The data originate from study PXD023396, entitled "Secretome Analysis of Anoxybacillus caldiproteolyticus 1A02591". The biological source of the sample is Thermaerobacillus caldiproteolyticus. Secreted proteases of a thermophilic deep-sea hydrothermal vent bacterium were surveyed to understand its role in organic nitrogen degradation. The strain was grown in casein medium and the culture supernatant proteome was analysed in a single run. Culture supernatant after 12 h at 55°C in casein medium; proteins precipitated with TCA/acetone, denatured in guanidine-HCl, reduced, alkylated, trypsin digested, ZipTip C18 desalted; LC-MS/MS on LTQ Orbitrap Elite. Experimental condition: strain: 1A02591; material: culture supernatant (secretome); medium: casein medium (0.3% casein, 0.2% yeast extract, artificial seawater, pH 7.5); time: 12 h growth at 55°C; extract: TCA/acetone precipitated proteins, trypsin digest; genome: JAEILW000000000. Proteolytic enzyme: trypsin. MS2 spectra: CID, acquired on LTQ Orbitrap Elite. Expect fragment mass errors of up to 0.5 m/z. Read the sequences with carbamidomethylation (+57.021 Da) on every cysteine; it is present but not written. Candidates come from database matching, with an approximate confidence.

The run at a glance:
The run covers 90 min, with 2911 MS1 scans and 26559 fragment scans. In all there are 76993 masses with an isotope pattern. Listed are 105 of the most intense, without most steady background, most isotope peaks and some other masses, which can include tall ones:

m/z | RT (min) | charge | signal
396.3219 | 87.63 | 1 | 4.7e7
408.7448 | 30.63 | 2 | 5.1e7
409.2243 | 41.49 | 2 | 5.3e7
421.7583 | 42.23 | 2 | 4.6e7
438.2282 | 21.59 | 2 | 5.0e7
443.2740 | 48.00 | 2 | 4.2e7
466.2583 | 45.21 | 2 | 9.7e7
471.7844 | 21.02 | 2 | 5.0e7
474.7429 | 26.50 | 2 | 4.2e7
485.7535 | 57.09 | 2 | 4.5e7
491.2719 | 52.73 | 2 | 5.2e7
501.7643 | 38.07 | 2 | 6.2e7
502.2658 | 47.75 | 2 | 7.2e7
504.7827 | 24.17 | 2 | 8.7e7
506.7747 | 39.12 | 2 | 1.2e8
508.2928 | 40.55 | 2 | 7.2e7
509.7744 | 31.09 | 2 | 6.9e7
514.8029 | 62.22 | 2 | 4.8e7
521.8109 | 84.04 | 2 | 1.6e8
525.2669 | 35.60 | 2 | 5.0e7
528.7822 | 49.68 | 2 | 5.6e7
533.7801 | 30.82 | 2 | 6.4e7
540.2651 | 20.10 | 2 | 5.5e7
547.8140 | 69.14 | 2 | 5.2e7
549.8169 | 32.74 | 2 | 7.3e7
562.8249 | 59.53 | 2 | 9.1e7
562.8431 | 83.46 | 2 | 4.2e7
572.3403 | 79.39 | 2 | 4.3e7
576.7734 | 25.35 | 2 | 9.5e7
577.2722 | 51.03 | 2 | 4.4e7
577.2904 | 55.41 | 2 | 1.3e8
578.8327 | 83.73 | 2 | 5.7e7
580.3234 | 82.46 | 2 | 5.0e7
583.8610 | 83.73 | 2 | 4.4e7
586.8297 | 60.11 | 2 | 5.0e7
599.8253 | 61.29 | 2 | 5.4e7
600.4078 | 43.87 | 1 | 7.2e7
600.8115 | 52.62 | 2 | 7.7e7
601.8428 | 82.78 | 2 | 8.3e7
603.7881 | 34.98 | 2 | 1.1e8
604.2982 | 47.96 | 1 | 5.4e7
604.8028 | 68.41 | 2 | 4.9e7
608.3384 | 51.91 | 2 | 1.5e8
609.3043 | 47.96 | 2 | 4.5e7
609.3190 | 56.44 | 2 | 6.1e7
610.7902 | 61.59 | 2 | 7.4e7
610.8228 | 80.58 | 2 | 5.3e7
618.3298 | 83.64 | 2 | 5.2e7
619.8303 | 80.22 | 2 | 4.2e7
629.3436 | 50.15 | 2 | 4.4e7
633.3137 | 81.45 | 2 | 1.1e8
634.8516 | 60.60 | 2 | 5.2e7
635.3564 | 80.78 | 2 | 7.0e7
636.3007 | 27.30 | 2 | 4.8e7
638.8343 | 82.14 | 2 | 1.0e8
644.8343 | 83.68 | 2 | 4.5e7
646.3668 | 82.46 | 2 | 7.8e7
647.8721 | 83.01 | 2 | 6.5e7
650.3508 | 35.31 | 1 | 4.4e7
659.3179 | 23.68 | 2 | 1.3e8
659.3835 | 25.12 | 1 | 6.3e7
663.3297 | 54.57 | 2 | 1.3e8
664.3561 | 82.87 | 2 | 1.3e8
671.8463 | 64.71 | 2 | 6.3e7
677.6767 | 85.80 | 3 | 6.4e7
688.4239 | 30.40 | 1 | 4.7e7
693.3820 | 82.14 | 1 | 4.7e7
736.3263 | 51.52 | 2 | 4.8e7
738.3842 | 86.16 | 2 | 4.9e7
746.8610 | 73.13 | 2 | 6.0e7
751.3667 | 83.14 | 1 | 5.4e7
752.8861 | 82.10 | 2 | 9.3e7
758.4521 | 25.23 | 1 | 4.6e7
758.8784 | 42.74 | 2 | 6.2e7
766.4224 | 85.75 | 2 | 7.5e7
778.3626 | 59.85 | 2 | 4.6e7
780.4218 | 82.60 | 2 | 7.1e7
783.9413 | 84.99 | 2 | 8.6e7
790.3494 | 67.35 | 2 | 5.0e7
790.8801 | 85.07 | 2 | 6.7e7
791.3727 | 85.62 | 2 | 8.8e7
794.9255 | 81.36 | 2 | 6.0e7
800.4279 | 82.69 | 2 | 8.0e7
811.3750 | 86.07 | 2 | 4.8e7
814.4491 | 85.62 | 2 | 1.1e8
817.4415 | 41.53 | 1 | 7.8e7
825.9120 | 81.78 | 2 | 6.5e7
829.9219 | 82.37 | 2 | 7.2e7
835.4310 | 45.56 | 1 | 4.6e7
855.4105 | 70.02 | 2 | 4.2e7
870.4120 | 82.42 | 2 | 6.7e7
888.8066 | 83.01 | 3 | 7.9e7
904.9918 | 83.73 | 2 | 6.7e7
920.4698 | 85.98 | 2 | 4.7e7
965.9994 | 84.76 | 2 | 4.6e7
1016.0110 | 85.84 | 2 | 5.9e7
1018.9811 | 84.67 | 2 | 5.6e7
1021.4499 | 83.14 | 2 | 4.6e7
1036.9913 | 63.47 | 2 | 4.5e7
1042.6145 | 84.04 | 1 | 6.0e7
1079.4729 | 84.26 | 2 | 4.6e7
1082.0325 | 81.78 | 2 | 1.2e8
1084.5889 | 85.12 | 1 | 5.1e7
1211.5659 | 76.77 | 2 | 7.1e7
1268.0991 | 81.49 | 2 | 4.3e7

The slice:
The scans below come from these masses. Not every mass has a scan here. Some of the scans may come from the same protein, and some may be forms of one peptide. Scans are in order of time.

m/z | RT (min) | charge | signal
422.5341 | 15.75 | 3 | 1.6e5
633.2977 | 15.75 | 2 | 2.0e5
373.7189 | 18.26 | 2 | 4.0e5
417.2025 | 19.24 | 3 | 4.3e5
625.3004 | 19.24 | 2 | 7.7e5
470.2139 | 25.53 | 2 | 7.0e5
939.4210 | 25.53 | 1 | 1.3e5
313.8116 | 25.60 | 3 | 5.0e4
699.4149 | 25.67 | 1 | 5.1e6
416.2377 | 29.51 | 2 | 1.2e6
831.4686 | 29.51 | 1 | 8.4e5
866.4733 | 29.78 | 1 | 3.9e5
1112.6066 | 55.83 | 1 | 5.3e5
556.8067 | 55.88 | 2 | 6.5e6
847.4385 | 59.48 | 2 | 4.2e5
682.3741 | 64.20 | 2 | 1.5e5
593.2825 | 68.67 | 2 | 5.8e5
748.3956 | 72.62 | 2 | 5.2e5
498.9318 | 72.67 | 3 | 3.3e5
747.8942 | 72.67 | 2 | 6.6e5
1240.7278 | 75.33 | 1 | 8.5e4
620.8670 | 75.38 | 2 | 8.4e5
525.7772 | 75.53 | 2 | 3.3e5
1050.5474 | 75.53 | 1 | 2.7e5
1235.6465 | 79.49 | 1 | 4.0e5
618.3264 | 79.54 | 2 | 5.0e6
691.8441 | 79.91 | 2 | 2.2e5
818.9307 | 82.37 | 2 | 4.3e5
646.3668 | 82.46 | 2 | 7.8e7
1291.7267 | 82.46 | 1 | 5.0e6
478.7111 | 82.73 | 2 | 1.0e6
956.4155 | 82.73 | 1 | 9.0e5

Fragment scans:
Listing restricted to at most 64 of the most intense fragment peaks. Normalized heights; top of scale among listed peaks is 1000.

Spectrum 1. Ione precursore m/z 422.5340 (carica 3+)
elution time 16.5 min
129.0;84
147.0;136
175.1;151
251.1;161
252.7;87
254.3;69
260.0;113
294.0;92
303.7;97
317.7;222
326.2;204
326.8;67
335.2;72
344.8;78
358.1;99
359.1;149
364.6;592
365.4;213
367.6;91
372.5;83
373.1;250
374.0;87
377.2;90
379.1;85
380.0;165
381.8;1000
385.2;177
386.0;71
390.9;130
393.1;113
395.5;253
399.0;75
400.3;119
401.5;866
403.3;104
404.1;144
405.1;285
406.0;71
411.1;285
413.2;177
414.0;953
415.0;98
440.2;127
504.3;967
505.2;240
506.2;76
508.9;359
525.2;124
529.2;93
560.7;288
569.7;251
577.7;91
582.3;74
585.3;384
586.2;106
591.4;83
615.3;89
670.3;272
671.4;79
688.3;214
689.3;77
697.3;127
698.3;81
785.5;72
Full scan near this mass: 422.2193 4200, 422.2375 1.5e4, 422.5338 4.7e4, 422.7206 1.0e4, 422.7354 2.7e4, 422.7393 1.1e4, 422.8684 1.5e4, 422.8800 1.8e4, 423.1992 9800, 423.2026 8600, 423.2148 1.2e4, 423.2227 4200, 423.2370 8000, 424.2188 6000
Peptide candidates:
1. AGHHCAQPLM[Oxidation]K: 0.98
From: Cysteine desulfurase (HNR31_002444, A0A7V9Z800, Thermaerobacillus caldiproteolyticus)
Assigned peaks:
129.0	b2
147.0	y1
294.0	y2
317.7	b6^2
381.8	b7^2
385.2	b4-18
399.0	y10^3
403.3	b4
504.3	y4
505.2	y4 13C
569.7	y9^2

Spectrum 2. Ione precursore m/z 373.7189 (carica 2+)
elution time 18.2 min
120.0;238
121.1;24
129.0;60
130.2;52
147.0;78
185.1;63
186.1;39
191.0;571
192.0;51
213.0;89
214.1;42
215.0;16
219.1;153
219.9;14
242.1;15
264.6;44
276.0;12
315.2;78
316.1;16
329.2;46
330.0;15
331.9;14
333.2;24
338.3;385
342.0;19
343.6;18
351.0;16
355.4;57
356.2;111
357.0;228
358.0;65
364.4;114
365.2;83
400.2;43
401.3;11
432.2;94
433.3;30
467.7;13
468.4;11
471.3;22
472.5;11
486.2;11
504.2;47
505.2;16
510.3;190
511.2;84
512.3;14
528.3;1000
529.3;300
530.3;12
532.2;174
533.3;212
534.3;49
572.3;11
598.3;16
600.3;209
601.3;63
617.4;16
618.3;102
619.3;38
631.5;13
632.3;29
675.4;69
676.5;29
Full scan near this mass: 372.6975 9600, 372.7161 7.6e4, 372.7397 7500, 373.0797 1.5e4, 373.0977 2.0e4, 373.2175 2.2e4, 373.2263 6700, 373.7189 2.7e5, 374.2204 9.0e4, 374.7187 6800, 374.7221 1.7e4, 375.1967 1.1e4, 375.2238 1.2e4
Peptide candidates:
1. AFGRPAK: 0.99
From: Carbonic anhydrase/acetyltransferase-like protein (Isoleucine patch superfamily) (HNR31_000637, A0A7V9Z4P7, Thermaerobacillus caldiproteolyticus)
Assigned peaks:
120.0	immonium F
129.0	y1-18
147.0	y1
191.0	a2
219.1	b2
264.6	y5^2
315.2	y3
338.3	y6^2
432.2	b4
433.3	b4 13C
471.3	y4
510.3	y5-18
528.3	y5
600.3	b6
601.3	b6 13C
675.4	y6
676.5	y6 13C

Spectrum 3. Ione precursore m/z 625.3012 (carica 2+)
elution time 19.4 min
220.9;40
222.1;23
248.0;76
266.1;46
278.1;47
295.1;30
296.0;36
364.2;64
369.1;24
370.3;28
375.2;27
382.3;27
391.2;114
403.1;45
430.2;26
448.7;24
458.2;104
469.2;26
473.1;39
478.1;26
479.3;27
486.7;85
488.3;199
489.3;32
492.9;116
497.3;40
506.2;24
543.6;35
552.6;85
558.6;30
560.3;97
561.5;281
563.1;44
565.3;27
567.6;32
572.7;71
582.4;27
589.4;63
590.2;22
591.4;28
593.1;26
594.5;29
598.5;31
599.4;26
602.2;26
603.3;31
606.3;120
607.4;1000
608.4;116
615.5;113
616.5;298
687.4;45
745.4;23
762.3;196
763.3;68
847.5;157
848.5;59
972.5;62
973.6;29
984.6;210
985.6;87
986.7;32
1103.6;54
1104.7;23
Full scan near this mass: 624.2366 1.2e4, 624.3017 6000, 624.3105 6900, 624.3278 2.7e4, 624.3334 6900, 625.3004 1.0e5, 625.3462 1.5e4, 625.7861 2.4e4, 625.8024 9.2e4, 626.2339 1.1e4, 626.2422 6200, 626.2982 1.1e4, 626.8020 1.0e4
Compared with scan 1, this peptide measures about 15.99 Da lighter. Shifted by that mass, divided by the ion's charge: scan 1's y2 to 278.1, y4 to 488.3, y9^2 to 561.5.
Peptide candidates:
1. AGHHCAQPLMK: 0.99
From: Cysteine desulfurase (HNR31_002444, A0A7V9Z800, Thermaerobacillus caldiproteolyticus)
Assigned peaks:
266.1	b3
278.1	y2
375.2	a4
391.2	y3
486.7	b9^2
488.3	y4
489.3	y4 13C
492.9	y8^2
561.5	y9^2
606.3	a6
687.4	y6
745.4	b7-17
762.3	b7
763.3	b7 13C
847.5	y7
848.5	y7 13C
972.5	b9
973.6	b9 13C
984.6	y8
985.6	y8 13C
1103.6	b10
1104.7	b10 13C

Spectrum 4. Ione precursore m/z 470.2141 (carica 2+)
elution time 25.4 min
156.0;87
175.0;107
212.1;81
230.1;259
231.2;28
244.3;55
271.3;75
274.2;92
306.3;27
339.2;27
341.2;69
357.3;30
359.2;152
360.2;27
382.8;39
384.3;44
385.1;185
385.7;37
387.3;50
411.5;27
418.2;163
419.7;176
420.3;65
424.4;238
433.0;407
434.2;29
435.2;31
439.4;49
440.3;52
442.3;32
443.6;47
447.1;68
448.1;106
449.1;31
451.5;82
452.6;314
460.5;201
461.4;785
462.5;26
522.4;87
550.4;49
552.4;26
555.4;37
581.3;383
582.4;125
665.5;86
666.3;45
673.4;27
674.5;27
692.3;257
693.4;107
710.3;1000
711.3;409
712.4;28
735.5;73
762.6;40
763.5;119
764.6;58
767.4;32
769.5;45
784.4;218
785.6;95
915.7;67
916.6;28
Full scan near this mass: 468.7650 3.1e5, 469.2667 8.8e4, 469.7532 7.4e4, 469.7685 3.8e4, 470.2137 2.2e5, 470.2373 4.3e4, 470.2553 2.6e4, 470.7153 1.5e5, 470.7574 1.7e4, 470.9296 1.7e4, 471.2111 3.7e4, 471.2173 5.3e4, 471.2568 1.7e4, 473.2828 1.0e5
Peptide candidates:
1. TKEYFDH: 0.99
From: Cysteine desulfurase (HNR31_002444, A0A7V9Z800, Thermaerobacillus caldiproteolyticus)
Assigned peaks:
156.0	y1
212.1	b2-18
230.1	b2
271.3	y2
341.2	b3-18
359.2	b3
360.2	b3 13C
418.2	y3
419.7	y6^2
461.4	precursor-18^2
581.3	y4
582.4	y4 13C
692.3	y5-18
693.4	y5-18 13C
710.3	y5
711.3	y5 13C
784.4	b6
785.6	b6 13C

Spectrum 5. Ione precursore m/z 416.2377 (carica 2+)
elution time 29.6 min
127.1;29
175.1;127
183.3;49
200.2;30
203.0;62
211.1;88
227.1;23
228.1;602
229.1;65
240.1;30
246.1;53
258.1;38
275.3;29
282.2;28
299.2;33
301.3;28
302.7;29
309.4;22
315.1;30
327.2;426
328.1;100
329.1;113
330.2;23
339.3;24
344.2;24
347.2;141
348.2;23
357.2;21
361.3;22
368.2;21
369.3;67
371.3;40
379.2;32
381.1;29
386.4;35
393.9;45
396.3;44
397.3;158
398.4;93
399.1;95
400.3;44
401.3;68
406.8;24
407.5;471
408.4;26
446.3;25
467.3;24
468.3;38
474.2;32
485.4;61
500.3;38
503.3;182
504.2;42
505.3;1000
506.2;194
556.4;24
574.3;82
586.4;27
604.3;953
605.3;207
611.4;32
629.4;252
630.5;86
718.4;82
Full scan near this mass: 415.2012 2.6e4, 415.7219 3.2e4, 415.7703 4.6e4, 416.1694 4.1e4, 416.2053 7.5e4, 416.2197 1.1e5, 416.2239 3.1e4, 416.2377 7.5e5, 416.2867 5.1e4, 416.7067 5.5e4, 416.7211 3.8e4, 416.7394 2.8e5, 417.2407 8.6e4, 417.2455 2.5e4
Peptide candidates:
1. LNVSATAR: 0.99
From: Cysteine desulfurase (HNR31_002444, A0A7V9Z800, Thermaerobacillus caldiproteolyticus)
Assigned peaks:
175.1	y1
200.2	a2
211.1	b2-17
228.1	b2
246.1	y2
299.2	a3
327.2	b3
329.1	y3-18
347.2	y3
396.3	b4-18
397.3	b4-17
407.5	precursor-18^2
467.3	b5-18
468.3	b5-17
485.4	b5
505.3	y5
506.2	y5 13C
604.3	y6
605.3	y6 13C
629.4	a7
718.4	y7

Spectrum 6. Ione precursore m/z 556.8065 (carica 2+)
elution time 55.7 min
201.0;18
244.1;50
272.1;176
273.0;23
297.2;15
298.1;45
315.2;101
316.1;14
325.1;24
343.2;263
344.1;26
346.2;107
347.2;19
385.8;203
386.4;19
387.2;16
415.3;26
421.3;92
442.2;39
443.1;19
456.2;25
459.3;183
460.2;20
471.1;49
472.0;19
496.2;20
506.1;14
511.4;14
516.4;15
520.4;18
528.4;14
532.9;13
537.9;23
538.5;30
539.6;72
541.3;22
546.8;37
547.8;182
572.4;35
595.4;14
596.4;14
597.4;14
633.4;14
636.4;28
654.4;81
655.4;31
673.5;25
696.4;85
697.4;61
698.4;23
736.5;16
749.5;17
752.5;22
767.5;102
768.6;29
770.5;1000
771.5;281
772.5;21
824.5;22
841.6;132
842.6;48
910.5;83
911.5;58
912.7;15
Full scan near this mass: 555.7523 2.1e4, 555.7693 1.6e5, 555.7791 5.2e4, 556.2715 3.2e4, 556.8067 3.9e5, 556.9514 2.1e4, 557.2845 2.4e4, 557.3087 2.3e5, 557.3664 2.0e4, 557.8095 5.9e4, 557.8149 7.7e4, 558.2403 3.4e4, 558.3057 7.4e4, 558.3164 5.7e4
Peptide candidates:
1. GDVAPTIIGNR: 0.99
From: Carbonic anhydrase/acetyltransferase-like protein (Isoleucine patch superfamily) (HNR31_000637, A0A7V9Z4P7, Thermaerobacillus caldiproteolyticus)
Assigned peaks:
244.1	a3
272.1	b3
315.2	a4
325.1	b4-18
343.2	b4
346.2	y3
385.8	y7^2
421.3	y8^2
442.2	y4-17
459.3	y4
460.2	y4 13C
541.3	b6
547.8	precursor-18^2
572.4	y5
636.4	b7-18
654.4	b7
673.5	y6
752.5	y7-18
767.5	b8
768.6	b8 13C
770.5	y7
771.5	y7 13C
841.6	y8
842.6	y8 13C
910.5	a10

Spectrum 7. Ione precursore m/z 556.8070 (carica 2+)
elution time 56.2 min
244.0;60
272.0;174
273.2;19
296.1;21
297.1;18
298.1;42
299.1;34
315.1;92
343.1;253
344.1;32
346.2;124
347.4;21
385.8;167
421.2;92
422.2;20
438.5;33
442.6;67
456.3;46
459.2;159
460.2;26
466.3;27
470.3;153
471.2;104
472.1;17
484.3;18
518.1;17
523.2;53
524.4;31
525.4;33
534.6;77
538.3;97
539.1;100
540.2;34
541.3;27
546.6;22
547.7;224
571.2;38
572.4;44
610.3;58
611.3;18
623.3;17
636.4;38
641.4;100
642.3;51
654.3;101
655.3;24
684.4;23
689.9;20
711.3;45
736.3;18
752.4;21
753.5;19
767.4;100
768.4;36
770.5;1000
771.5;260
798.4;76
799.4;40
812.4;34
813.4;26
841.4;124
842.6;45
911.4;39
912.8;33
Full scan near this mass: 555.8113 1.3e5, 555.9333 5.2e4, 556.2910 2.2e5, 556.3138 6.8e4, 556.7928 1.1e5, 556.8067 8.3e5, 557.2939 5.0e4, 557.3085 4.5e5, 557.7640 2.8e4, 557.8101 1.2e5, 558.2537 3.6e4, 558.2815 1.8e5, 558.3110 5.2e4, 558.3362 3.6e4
The same precursor as scan 6. Shared peaks include scan 6's b8, y3, y4, y5, y7, y7^2, y8 and y8^2.
Peptide candidates:
1. GDVAPTIIGNR: 0.99
From: Carbonic anhydrase/acetyltransferase-like protein (Isoleucine patch superfamily) (HNR31_000637, A0A7V9Z4P7, Thermaerobacillus caldiproteolyticus)
Assigned peaks:
244.0	a3
272.0	b3
315.1	a4
343.1	b4
346.2	y3
385.8	y7^2
421.2	y8^2
459.2	y4
460.2	y4 13C
523.2	b6-18
541.3	b6
547.7	precursor-18^2
572.4	y5
636.4	b7-18
654.3	b7
752.4	y7-18
767.4	b8
768.4	b8 13C
770.5	y7
771.5	y7 13C
841.4	y8
842.6	y8 13C

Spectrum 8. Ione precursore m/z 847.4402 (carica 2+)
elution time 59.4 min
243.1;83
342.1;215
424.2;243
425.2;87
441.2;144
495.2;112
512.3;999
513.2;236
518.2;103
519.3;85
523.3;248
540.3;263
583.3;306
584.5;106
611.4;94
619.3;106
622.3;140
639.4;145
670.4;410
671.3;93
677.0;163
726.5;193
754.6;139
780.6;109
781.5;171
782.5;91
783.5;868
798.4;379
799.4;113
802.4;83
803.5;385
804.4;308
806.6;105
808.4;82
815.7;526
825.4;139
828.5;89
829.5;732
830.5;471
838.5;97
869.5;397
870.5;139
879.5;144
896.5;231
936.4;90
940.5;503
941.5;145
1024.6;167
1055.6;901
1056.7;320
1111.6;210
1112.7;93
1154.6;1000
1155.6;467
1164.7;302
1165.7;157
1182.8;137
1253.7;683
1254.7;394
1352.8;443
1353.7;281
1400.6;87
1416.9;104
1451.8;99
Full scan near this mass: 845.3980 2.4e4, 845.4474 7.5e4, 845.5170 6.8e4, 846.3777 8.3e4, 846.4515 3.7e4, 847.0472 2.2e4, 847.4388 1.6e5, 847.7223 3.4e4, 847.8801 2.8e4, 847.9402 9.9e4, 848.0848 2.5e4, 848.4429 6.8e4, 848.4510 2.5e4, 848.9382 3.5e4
Peptide candidates:
1. NGAVVVVDAAQSAPHMK: 0.99
From: Cysteine desulfurase (HNR31_002444, A0A7V9Z800, Thermaerobacillus caldiproteolyticus)
Assigned peaks:
243.1	b3
342.1	b4
424.2	b5-17
425.2	b5-17 13C
441.2	b5
495.2	y4-17
512.3	y4
513.2	y4 13C
523.3	b6-17
540.3	b6
583.3	y5
584.5	y5 13C
611.4	a7
622.3	b7-17
639.4	b7
670.4	y6
671.3	y6 13C
677.0	y13^2
726.5	y14^2 or a8
754.6	b8
798.4	y7
799.4	y7 13C
808.4	b9-17
825.4	b9
838.5	precursor-18^2
869.5	y8
870.5	y8 13C
879.5	b10-17
896.5	b10
940.5	y9
941.5	y9 13C
1024.6	b11
1055.6	y10
1056.7	y10 13C
1111.6	b12
1112.7	b12 13C
1154.6	y11
1155.6	y11 13C
1164.7	b13-18
1165.7	b13-18 13C
1253.7	y12
1254.7	y12 13C
1352.8	y13
1353.7	y13 13C
1451.8	y14

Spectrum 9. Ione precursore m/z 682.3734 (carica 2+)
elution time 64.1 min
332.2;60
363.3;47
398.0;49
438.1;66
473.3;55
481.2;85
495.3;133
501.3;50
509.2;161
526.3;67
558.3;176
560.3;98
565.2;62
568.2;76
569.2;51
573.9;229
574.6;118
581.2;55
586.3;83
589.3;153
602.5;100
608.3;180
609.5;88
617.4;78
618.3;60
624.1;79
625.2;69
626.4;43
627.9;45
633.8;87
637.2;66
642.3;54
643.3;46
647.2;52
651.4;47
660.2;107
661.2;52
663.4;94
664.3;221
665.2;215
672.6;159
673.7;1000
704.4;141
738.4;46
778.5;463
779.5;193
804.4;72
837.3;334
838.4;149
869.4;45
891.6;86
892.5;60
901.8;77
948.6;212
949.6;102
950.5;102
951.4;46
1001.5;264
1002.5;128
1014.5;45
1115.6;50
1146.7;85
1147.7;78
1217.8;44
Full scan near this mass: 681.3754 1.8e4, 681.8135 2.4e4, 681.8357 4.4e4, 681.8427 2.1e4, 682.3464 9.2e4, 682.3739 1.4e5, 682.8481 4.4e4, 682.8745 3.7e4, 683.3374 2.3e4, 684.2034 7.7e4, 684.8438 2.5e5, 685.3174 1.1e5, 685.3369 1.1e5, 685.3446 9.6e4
Peptide candidates:
1. CGPTGIGILYGKK: 0.99
From: Cysteine desulfurase (HNR31_002444, A0A7V9Z800, Thermaerobacillus caldiproteolyticus)
Assigned peaks:
332.2	y3
398.0	b4-18
473.3	b5
495.3	y4
558.3	a6
568.2	b6-18
573.9	y11^2
586.3	b6
602.5	y12^2
608.3	y5
609.5	y5 13C
673.7	precursor-18^2
704.4	y6-17
738.4	b8-18
778.5	y7
779.5	y7 13C
869.4	b9
891.6	y8
892.5	y8 13C
948.6	y9
949.6	y9 13C
1014.5	b10-18
1146.7	y11
1147.7	y11 13C

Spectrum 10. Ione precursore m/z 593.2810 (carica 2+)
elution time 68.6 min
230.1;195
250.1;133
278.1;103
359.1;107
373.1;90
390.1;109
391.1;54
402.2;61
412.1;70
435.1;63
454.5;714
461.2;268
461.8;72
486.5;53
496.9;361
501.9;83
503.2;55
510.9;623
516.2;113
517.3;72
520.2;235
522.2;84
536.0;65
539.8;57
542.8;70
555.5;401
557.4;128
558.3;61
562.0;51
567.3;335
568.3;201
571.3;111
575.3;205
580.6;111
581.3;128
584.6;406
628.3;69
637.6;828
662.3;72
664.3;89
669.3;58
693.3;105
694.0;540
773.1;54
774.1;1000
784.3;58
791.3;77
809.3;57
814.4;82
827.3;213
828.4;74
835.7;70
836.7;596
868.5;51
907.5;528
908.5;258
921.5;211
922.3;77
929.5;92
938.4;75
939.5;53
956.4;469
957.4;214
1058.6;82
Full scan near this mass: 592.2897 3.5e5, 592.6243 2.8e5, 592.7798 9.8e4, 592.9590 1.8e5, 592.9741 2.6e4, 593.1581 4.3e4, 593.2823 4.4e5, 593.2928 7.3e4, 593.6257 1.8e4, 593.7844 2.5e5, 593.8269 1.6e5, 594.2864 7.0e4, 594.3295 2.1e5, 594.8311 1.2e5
Compared with scan 4, the neutral mass is about 246.13 Da heavier. The peaks in common include that scan's b2, b3 and b6. Moved by the same mass, divided by the ion's charge: that scan's y1 to 402.2 (y3 here), y3 to 664.3 (y5 here), y4 to 827.3 (y6 here), y5 to 956.4 (y7 here), y6^2 to 542.8 (y8^2 here).
Peptide candidates:
1. TKEYFDHVF: 0.99
From: Cysteine desulfurase (HNR31_002444, A0A7V9Z800, Thermaerobacillus caldiproteolyticus)
Assigned peaks:
230.1	b2
359.1	b3
402.2	y3
461.2	b7^2
510.9	b8^2
522.2	b4
542.8	y8^2
584.6	precursor-18^2
664.3	y5
669.3	b5
784.3	b6
809.3	y6-18
827.3	y6
828.4	y6 13C
921.5	b7
922.3	b7 13C
938.4	y7-18
939.5	y7-18 13C
956.4	y7
957.4	y7 13C

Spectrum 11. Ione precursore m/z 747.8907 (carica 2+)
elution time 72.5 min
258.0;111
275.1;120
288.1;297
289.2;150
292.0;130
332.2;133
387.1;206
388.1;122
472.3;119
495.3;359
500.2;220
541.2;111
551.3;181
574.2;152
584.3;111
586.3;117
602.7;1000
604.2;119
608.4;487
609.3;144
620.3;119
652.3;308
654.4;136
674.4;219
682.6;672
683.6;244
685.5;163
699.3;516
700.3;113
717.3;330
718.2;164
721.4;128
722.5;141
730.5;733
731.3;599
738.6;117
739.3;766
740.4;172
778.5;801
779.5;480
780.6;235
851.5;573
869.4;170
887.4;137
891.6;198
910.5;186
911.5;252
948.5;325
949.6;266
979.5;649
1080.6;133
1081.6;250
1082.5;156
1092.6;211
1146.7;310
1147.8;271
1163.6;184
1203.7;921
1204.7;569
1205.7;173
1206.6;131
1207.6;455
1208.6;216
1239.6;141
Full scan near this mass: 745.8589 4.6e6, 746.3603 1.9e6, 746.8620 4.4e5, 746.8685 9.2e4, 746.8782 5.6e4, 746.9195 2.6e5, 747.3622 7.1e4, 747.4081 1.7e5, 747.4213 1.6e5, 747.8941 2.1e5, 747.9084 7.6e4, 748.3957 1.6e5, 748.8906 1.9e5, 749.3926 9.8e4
Relative to scan 9, the neutral mass is about 131.03 Da heavier. Recurring here: that scan's y3, y4, y5, y7, y8, y9, y11 and y12^2. Moved by the same mass: scan 9's b5 to 604.2 (b6 here), b6 to 717.3 (b7 here).
Peptide candidates:
1. MCGPTGIGILYGKK: 0.99
From: Cysteine desulfurase (HNR31_002444, A0A7V9Z800, Thermaerobacillus caldiproteolyticus)
Assigned peaks:
275.1	y2 or b2-17
292.0	b2
332.2	y3
495.3	y4
602.7	y12^2
604.2	b6
608.4	y5
609.3	y5 13C
682.6	y13^2
717.3	b7
718.2	b7 13C
721.4	y6
739.3	precursor-18^2
778.5	y7
779.5	y7 13C
869.4	b9-18
887.4	b9
891.6	y8
948.5	y9
1146.7	y11
1147.8	y11 13C
1163.6	b11
1203.7	y12
1204.7	y12 13C

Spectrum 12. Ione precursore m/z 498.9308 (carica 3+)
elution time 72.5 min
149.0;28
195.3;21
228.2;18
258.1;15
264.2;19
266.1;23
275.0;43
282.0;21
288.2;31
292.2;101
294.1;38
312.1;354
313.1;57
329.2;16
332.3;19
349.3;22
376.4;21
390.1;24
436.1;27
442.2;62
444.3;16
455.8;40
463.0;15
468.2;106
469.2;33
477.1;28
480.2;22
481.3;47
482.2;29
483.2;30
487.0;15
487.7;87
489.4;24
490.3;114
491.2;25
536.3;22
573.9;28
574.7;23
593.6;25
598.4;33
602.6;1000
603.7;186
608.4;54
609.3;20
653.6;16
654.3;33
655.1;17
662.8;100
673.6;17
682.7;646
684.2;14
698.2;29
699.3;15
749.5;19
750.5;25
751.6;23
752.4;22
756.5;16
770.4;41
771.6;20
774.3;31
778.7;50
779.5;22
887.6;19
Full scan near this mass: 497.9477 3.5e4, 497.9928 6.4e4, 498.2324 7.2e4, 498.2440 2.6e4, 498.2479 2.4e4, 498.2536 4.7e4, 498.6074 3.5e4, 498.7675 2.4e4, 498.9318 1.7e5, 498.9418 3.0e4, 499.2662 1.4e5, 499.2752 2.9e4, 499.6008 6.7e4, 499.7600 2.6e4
Same neutral mass as scan 11, in a different charge state and at about the same time. Recurring here: scan 11's b2, y5, y12^2 and y13^2.
Peptide candidates:
1. MCGPTGIGILYGKK: 0.99
From: Cysteine desulfurase (HNR31_002444, A0A7V9Z800, Thermaerobacillus caldiproteolyticus)
Assigned peaks:
292.2	b2
349.3	b3
602.6	y12^2
608.4	y5
609.3	y5 13C
682.7	y13^2
774.3	b8

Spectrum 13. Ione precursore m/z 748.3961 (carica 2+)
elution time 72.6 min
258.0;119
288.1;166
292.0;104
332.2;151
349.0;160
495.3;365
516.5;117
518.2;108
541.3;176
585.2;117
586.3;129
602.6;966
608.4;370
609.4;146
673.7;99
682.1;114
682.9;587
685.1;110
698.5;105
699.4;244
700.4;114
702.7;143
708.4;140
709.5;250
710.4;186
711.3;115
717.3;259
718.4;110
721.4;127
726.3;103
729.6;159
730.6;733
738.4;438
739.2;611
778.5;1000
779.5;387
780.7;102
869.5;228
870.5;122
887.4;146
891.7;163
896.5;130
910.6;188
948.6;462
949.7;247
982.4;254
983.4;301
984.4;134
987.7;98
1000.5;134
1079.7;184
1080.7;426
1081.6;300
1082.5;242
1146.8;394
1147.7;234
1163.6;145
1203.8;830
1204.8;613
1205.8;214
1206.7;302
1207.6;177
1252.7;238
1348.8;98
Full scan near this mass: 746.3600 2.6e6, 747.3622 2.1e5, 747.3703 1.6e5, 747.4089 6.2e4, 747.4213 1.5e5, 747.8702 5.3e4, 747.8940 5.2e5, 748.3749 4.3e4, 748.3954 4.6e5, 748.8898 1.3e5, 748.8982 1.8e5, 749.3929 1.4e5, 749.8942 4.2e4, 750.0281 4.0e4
Peptide candidates:
1. MCGPTGIGILYGKK with an M+1 precursor: 0.99
From: Cysteine desulfurase (HNR31_002444, A0A7V9Z800, Thermaerobacillus caldiproteolyticus)
Assigned peaks:
292.0	b2
332.2	y3
349.0	b3
495.3	y4
586.3	b6-18
602.6	y12^2
608.4	y5
609.4	y5 13C
699.4	b7-18
700.4	b7-18 13C
717.3	b7
718.4	b7 13C
721.4	y6
739.2	precursor-18^2
778.5	y7
779.5	y7 13C
869.5	b9-18
870.5	b9-18 13C
887.4	b9
891.7	y8
948.6	y9
949.7	y9 13C
982.4	b10-18
1000.5	b10
1146.8	y11
1147.7	y11 13C
1163.6	b11
1203.8	y12
1204.8	y12 13C
1348.8	b13

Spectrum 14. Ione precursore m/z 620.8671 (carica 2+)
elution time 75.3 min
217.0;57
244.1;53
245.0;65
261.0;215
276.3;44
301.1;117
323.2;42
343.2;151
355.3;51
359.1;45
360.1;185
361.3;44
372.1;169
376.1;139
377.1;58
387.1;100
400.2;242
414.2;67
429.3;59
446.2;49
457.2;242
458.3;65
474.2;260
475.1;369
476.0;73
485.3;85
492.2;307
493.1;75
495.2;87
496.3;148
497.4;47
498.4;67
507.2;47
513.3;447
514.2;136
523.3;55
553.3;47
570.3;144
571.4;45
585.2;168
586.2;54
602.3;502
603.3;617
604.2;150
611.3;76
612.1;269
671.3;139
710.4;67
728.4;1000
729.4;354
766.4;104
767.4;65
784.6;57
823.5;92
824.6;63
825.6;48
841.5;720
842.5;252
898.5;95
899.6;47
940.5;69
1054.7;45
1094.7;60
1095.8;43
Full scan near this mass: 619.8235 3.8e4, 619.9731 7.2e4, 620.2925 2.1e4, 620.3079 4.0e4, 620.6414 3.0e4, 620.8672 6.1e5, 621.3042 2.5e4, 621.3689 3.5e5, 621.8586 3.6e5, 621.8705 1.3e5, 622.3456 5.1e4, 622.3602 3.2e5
Peptide candidates:
1. VSNVLGTINPVK: 0.99
From: Cysteine desulfurase (HNR31_002444, A0A7V9Z800, Thermaerobacillus caldiproteolyticus)
Assigned peaks:
301.1	b3
343.2	y3
372.1	a4
400.2	b4
457.2	y4
458.3	y4 13C
485.3	a5
495.2	b5-18
496.3	b5-17
497.4	b5-17 13C
513.3	b5
514.2	b5 13C
570.3	y5 or b6
612.1	precursor-18^2
671.3	y6 or b7
710.4	y7-18
728.4	y7
729.4	y7 13C
766.4	b8-18
784.6	b8
823.5	y8-18
841.5	y8
842.5	y8 13C
898.5	b9
899.6	b9 13C
940.5	y9
1054.7	y10
1094.7	b11
1095.8	b11 13C

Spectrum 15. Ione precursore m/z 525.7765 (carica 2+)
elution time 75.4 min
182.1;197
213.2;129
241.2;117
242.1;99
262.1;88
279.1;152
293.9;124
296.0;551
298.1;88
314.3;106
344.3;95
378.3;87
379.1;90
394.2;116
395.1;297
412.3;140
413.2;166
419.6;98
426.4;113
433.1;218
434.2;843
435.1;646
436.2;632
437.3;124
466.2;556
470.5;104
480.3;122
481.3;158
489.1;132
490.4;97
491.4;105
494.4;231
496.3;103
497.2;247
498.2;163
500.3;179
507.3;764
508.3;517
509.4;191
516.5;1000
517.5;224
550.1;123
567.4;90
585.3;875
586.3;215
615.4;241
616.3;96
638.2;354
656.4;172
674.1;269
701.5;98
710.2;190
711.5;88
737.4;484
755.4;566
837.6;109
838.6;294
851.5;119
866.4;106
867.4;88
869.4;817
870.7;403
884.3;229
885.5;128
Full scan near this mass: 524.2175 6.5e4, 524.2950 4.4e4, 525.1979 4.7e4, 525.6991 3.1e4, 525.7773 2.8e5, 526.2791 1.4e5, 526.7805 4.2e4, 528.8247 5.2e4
Peptide candidates:
1. IVTVGDAVNY: 0.99
From: Acyl carrier protein (acpP, A0A7V9Z4R8, Thermaerobacillus caldiproteolyticus)
Assigned peaks:
182.1	y1
213.2	b2
296.0	y2
395.1	y3
413.2	b4
466.2	y4
516.5	precursor-18^2
585.3	b6
586.3	b6 13C
638.2	y6
737.4	y7 or b8-18
755.4	b8
851.5	b9-18
869.4	b9

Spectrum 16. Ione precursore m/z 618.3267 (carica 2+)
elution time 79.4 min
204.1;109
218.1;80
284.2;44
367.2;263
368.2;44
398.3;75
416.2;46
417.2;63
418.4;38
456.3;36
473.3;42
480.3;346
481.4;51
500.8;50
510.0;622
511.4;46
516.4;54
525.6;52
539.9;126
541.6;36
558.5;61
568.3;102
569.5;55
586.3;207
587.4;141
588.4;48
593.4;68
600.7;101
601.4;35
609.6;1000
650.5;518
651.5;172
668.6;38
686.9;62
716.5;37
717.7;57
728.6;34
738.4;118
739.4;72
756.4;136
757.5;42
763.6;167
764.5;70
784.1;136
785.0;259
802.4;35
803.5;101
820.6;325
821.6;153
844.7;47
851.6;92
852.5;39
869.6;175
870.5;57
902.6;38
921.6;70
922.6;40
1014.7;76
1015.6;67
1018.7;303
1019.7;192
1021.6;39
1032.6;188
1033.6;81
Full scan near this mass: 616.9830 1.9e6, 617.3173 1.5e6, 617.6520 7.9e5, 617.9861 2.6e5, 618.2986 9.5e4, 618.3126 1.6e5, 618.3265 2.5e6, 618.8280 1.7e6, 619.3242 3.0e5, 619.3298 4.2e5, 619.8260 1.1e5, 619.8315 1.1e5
Compared with scan 9, this peptide measures about 128.09 Da lighter. Shared peaks include scan 9's b5, b6 and b9. Shifted by that mass: scan 9's y3 to 204.1 (y2 here), y4 to 367.2 (y3 here), y5 to 480.3 (y4 here), y7 to 650.5 (y6 here), y8 to 763.6 (y7 here).
Peptide candidates:
1. CGPTGIGILYGK: 0.99
From: Cysteine desulfurase (HNR31_002444, A0A7V9Z800, Thermaerobacillus caldiproteolyticus)
Assigned peaks:
204.1	y2
218.1	b2
367.2	y3
368.2	y3 13C
398.3	b4-18
416.2	b4
473.3	b5
480.3	y4
481.4	y4 13C
510.0	y10^2
568.3	b6-18
586.3	b6
593.4	y5
609.6	precursor-18^2
650.5	y6
651.5	y6 13C
738.4	b8-18
739.4	b8-18 13C
756.4	b8
757.5	b8 13C
763.6	y7
764.5	y7 13C
803.5	y8-17
820.6	y8
821.6	y8 13C
851.6	b9-18
852.5	b9-18 13C
869.6	b9
870.5	b9 13C
921.6	y9
922.6	y9 13C
1014.7	b10-18
1018.7	y10
1019.7	y10 13C
1032.6	b10
1033.6	b10 13C

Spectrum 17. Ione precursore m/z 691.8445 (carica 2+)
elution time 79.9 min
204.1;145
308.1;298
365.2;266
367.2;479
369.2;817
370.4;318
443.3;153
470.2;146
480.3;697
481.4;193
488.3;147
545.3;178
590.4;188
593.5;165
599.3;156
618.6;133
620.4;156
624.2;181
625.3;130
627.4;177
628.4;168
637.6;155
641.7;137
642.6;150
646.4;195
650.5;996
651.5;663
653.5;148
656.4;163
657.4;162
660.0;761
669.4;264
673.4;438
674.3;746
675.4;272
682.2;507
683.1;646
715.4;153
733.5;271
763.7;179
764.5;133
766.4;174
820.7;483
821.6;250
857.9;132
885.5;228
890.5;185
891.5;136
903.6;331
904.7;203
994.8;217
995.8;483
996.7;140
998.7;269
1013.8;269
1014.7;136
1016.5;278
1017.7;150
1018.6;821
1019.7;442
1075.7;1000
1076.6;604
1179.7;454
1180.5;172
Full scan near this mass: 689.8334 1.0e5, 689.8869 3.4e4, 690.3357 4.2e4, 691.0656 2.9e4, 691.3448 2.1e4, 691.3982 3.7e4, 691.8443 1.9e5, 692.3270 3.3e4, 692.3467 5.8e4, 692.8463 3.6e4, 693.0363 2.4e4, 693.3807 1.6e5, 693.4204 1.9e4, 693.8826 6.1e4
Against scan 16, this peptide measures about 147.04 Da heavier. Recurring here: that scan's y2, y3, y4, y5, y6, y7, y8 and y10. Moved by the same mass: that scan's b2 to 365.2 (b3 here), b5 to 620.4 (b6 here), b6 to 733.5 (b7 here), b8 to 903.6 (b9 here), b9 to 1016.5 (b10 here).
Peptide candidates:
1. M[Oxidation]CGPTGIGILYGK: 0.99
From: Cysteine desulfurase (HNR31_002444, A0A7V9Z800, Thermaerobacillus caldiproteolyticus)
Assigned peaks:
204.1	y2
308.1	b2
365.2	b3
367.2	y3
480.3	y4
481.4	y4 13C
545.3	b5-18
593.5	y5
618.6	y12^2
620.4	b6
650.5	y6
683.1	precursor-18^2
715.4	b7-18
733.5	b7
763.7	y7
820.7	y8
821.6	y8 13C
885.5	b9-18
903.6	b9
904.7	b9 13C
1016.5	b10
1017.7	b10 13C
1018.6	y10
1019.7	y10 13C
1075.7	y11
1076.6	y11 13C
1179.7	b11
1180.5	b11 13C

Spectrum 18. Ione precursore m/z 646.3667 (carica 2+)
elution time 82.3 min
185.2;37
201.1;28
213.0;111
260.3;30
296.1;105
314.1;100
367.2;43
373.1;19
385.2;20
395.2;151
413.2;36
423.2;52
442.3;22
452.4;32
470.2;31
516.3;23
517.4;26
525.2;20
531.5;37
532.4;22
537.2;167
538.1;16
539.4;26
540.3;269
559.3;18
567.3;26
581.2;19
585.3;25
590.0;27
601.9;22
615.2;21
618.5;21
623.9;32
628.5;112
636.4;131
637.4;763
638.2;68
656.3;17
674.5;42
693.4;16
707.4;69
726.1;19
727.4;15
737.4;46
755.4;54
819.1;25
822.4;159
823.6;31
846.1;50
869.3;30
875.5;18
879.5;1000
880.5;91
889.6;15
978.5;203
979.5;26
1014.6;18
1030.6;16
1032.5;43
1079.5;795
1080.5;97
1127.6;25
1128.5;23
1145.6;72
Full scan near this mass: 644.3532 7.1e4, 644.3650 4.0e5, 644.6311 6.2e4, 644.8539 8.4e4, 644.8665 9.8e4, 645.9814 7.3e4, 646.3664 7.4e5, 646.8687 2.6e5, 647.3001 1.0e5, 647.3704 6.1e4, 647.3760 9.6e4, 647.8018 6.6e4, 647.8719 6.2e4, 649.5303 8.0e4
Relative to scan 15, the neutral mass is about 241.18 Da heavier. The peaks in common include scan 15's b2, b4, b6, b8 and b9. Shifted by that mass: scan 15's y1 to 423.2 (y3 here), y2 to 537.2 (y4 here), y3 to 636.4 (y5 here), y4 to 707.4 (y6 here), y6 to 879.5 (y8 here).
Peptide candidates:
1. IVTVGDAVNYIK: 0.99
From: Acyl carrier protein (acpP, A0A7V9Z4R8, Thermaerobacillus caldiproteolyticus)
Assigned peaks:
185.2	a2
213.0	b2
260.3	y2
296.1	b3-18
314.1	b3
385.2	a4
395.2	b4-18
413.2	b4
423.2	y3
442.3	a5
470.2	b5
537.2	y4
538.1	y4 13C
540.3	y10^2
567.3	b6-18
585.3	b6
590.0	y11^2
636.4	y5
637.4	precursor-18^2
656.3	b7
707.4	y6
737.4	b8-18
755.4	b8
822.4	y7
823.6	y7 13C
869.3	b9
879.5	y8
880.5	y8 13C
978.5	y9
979.5	y9 13C
1032.5	b10
1079.5	y10
1080.5	y10 13C
1127.6	b11-18
1145.6	b11

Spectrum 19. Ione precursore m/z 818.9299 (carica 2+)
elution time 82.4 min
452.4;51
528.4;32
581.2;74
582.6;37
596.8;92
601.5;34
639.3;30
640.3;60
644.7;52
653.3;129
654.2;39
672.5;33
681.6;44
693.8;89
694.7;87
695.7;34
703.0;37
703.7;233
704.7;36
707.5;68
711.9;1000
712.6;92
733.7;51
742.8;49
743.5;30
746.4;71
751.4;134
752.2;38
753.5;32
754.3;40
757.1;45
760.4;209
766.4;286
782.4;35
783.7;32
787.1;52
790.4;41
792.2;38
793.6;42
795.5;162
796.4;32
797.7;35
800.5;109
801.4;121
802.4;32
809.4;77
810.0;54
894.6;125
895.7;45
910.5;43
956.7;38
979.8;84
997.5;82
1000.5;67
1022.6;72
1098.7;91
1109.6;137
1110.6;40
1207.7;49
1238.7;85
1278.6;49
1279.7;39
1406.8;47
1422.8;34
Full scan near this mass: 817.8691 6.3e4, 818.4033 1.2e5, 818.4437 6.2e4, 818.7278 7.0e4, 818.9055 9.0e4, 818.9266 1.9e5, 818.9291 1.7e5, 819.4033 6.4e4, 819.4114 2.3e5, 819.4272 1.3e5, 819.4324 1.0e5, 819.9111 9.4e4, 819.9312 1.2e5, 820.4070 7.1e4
Peptide candidates:
1. LGVEESQVTLEASFK: 0.90
From: Acyl carrier protein (acpP, A0A7V9Z4R8, Thermaerobacillus caldiproteolyticus)
Assigned peaks:
452.4	y4
528.4	b5
581.2	y5
743.5	b7
795.5	y7
796.4	y7 13C
810.0	precursor-18^2
894.6	y8
895.7	y8 13C
1022.6	y9
1109.6	y10
1110.6	y10 13C
1238.7	y11

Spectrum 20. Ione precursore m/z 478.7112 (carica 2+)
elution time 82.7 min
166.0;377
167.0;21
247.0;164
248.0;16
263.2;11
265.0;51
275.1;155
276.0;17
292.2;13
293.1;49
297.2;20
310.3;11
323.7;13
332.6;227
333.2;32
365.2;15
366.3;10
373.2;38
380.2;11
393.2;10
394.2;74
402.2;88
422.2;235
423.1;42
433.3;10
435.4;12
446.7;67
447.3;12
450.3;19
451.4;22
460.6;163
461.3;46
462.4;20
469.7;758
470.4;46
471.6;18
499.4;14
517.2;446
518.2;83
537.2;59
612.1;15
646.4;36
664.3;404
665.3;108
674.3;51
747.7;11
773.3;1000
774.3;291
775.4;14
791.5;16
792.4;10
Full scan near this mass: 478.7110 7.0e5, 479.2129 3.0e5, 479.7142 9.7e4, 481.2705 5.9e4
Against scan 10, this peptide measures about 229.14 Da lighter. Recurring here: scan 10's y3 and y5. Moved by the same mass: that scan's b4 to 293.1 (b2 here).
Peptide candidates:
1. EYFDHVF: 0.99
From: Cysteine desulfurase (HNR31_002444, A0A7V9Z800, Thermaerobacillus caldiproteolyticus)
Assigned peaks:
166.0	y1
247.0	y2-18
275.1	b2-18
293.1	b2
332.6	y5^2
402.2	y3
422.2	b3-18
469.7	precursor-18^2
517.2	y4
518.2	y4 13C
537.2	b4-18
646.4	y5-18
664.3	y5
665.3	y5 13C
674.3	b5-18
773.3	b6-18
774.3	b6-18 13C

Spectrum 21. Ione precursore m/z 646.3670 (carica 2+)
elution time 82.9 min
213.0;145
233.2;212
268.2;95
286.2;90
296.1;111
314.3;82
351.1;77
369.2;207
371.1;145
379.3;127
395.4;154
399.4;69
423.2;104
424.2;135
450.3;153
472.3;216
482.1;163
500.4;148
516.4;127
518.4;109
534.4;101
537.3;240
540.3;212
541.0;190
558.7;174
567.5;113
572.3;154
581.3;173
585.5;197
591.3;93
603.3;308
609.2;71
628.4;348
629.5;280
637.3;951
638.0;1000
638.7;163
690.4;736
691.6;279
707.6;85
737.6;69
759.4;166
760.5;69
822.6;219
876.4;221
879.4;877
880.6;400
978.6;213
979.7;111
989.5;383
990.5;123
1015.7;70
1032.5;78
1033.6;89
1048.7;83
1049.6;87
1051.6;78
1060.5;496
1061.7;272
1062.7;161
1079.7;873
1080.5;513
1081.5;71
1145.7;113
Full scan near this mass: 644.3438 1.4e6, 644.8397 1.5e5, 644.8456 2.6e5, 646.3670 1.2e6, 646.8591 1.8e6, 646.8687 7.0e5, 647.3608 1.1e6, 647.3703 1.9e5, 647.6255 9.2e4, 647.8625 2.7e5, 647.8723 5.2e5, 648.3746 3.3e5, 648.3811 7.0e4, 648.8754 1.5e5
Same precursor as scan 18. The peaks in common include scan 18's b10, b11, y4, y6, y7, y8, y9 and y10.
Peptide candidates:
1. IVTVGDAVNYIK: 0.99
From: Acyl carrier protein (acpP, A0A7V9Z4R8, Thermaerobacillus caldiproteolyticus)
Assigned peaks:
286.2	a3
314.3	b3
395.4	b4-18
537.3	y4
585.5	b6
637.3	precursor-18^2
707.6	y6
737.6	b8-18
822.6	y7
879.4	y8
880.6	y8 13C
978.6	y9
979.7	y9 13C
1015.7	b10-17
1032.5	b10
1079.7	y10
1080.5	y10 13C
1145.7	b11

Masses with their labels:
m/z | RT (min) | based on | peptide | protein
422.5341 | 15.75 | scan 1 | AGHHCAQPLM[Oxidation]K | Cysteine desulfurase (A0A7V9Z800)
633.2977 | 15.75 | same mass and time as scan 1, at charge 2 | AGHHCAQPLM[Oxidation]K | Cysteine desulfurase (A0A7V9Z800)
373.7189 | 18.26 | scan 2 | AFGRPAK | Carbonic anhydrase/acetyltransferase-like protein (Isoleucine patch superfamily) (A0A7V9Z4P7)
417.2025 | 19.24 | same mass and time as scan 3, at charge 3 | AGHHCAQPLMK | Cysteine desulfurase (A0A7V9Z800)
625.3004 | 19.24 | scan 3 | AGHHCAQPLMK | Cysteine desulfurase (A0A7V9Z800)
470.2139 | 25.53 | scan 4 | TKEYFDH | Cysteine desulfurase (A0A7V9Z800)
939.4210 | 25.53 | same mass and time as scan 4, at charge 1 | TKEYFDH | Cysteine desulfurase (A0A7V9Z800)
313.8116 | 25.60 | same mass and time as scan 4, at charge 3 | TKEYFDH | Cysteine desulfurase (A0A7V9Z800)
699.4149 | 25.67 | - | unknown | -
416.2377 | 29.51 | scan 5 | LNVSATAR | Cysteine desulfurase (A0A7V9Z800)
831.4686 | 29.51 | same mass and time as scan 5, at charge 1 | LNVSATAR | Cysteine desulfurase (A0A7V9Z800)
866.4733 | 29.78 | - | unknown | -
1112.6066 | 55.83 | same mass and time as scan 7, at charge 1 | GDVAPTIIGNR | Carbonic anhydrase/acetyltransferase-like protein (Isoleucine patch superfamily) (A0A7V9Z4P7)
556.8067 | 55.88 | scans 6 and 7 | GDVAPTIIGNR | Carbonic anhydrase/acetyltransferase-like protein (Isoleucine patch superfamily) (A0A7V9Z4P7)
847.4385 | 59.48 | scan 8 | NGAVVVVDAAQSAPHMK | Cysteine desulfurase (A0A7V9Z800)
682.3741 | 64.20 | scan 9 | CGPTGIGILYGKK | Cysteine desulfurase (A0A7V9Z800)
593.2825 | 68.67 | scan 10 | TKEYFDHVF | Cysteine desulfurase (A0A7V9Z800)
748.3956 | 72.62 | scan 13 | MCGPTGIGILYGKK with an M+1 precursor | Cysteine desulfurase (A0A7V9Z800)
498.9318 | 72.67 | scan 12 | MCGPTGIGILYGKK | Cysteine desulfurase (A0A7V9Z800)
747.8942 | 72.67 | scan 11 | MCGPTGIGILYGKK | Cysteine desulfurase (A0A7V9Z800)
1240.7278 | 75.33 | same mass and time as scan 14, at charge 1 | VSNVLGTINPVK | Cysteine desulfurase (A0A7V9Z800)
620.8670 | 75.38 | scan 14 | VSNVLGTINPVK | Cysteine desulfurase (A0A7V9Z800)
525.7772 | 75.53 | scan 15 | IVTVGDAVNY | acpP
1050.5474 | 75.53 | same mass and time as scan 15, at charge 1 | IVTVGDAVNY | acpP
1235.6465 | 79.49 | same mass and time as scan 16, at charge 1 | CGPTGIGILYGK | Cysteine desulfurase (A0A7V9Z800)
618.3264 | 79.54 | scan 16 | CGPTGIGILYGK | Cysteine desulfurase (A0A7V9Z800)
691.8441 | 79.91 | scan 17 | M[Oxidation]CGPTGIGILYGK | Cysteine desulfurase (A0A7V9Z800)
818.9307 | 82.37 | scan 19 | LGVEESQVTLEASFK | acpP
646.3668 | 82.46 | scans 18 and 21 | IVTVGDAVNYIK | acpP
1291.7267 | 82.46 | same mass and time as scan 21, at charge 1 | IVTVGDAVNYIK | acpP
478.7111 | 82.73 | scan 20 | EYFDHVF | Cysteine desulfurase (A0A7V9Z800)
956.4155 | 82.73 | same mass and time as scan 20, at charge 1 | EYFDHVF | Cysteine desulfurase (A0A7V9Z800)

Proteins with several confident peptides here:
- Scans 1, 3, 4, 5, 8, 9, 10, 11, 12, 13, 14, 16, 17 and 20: 11 peptides of Cysteine desulfurase (HNR31_002444, A0A7V9Z800, Thermaerobacillus caldiproteolyticus). These scans cover residues 171-182, 191-207, 225-238, 357-367, 369-376 and 398-406 of its 406 residues.
- Scans 2, 6 and 7: 2 peptides of Carbonic anhydrase/acetyltransferase-like protein (Isoleucine patch superfamily) (HNR31_000637, A0A7V9Z4P7, Thermaerobacillus caldiproteolyticus). These scans cover residues 44-54 and 132-138 of its 171 residues.
- Scans 15, 18, 19 and 21: 3 peptides of Acyl carrier protein (acpP, A0A7V9Z4R8, Thermaerobacillus caldiproteolyticus). These scans cover residues 16-30 and 63-74 of its 77 residues.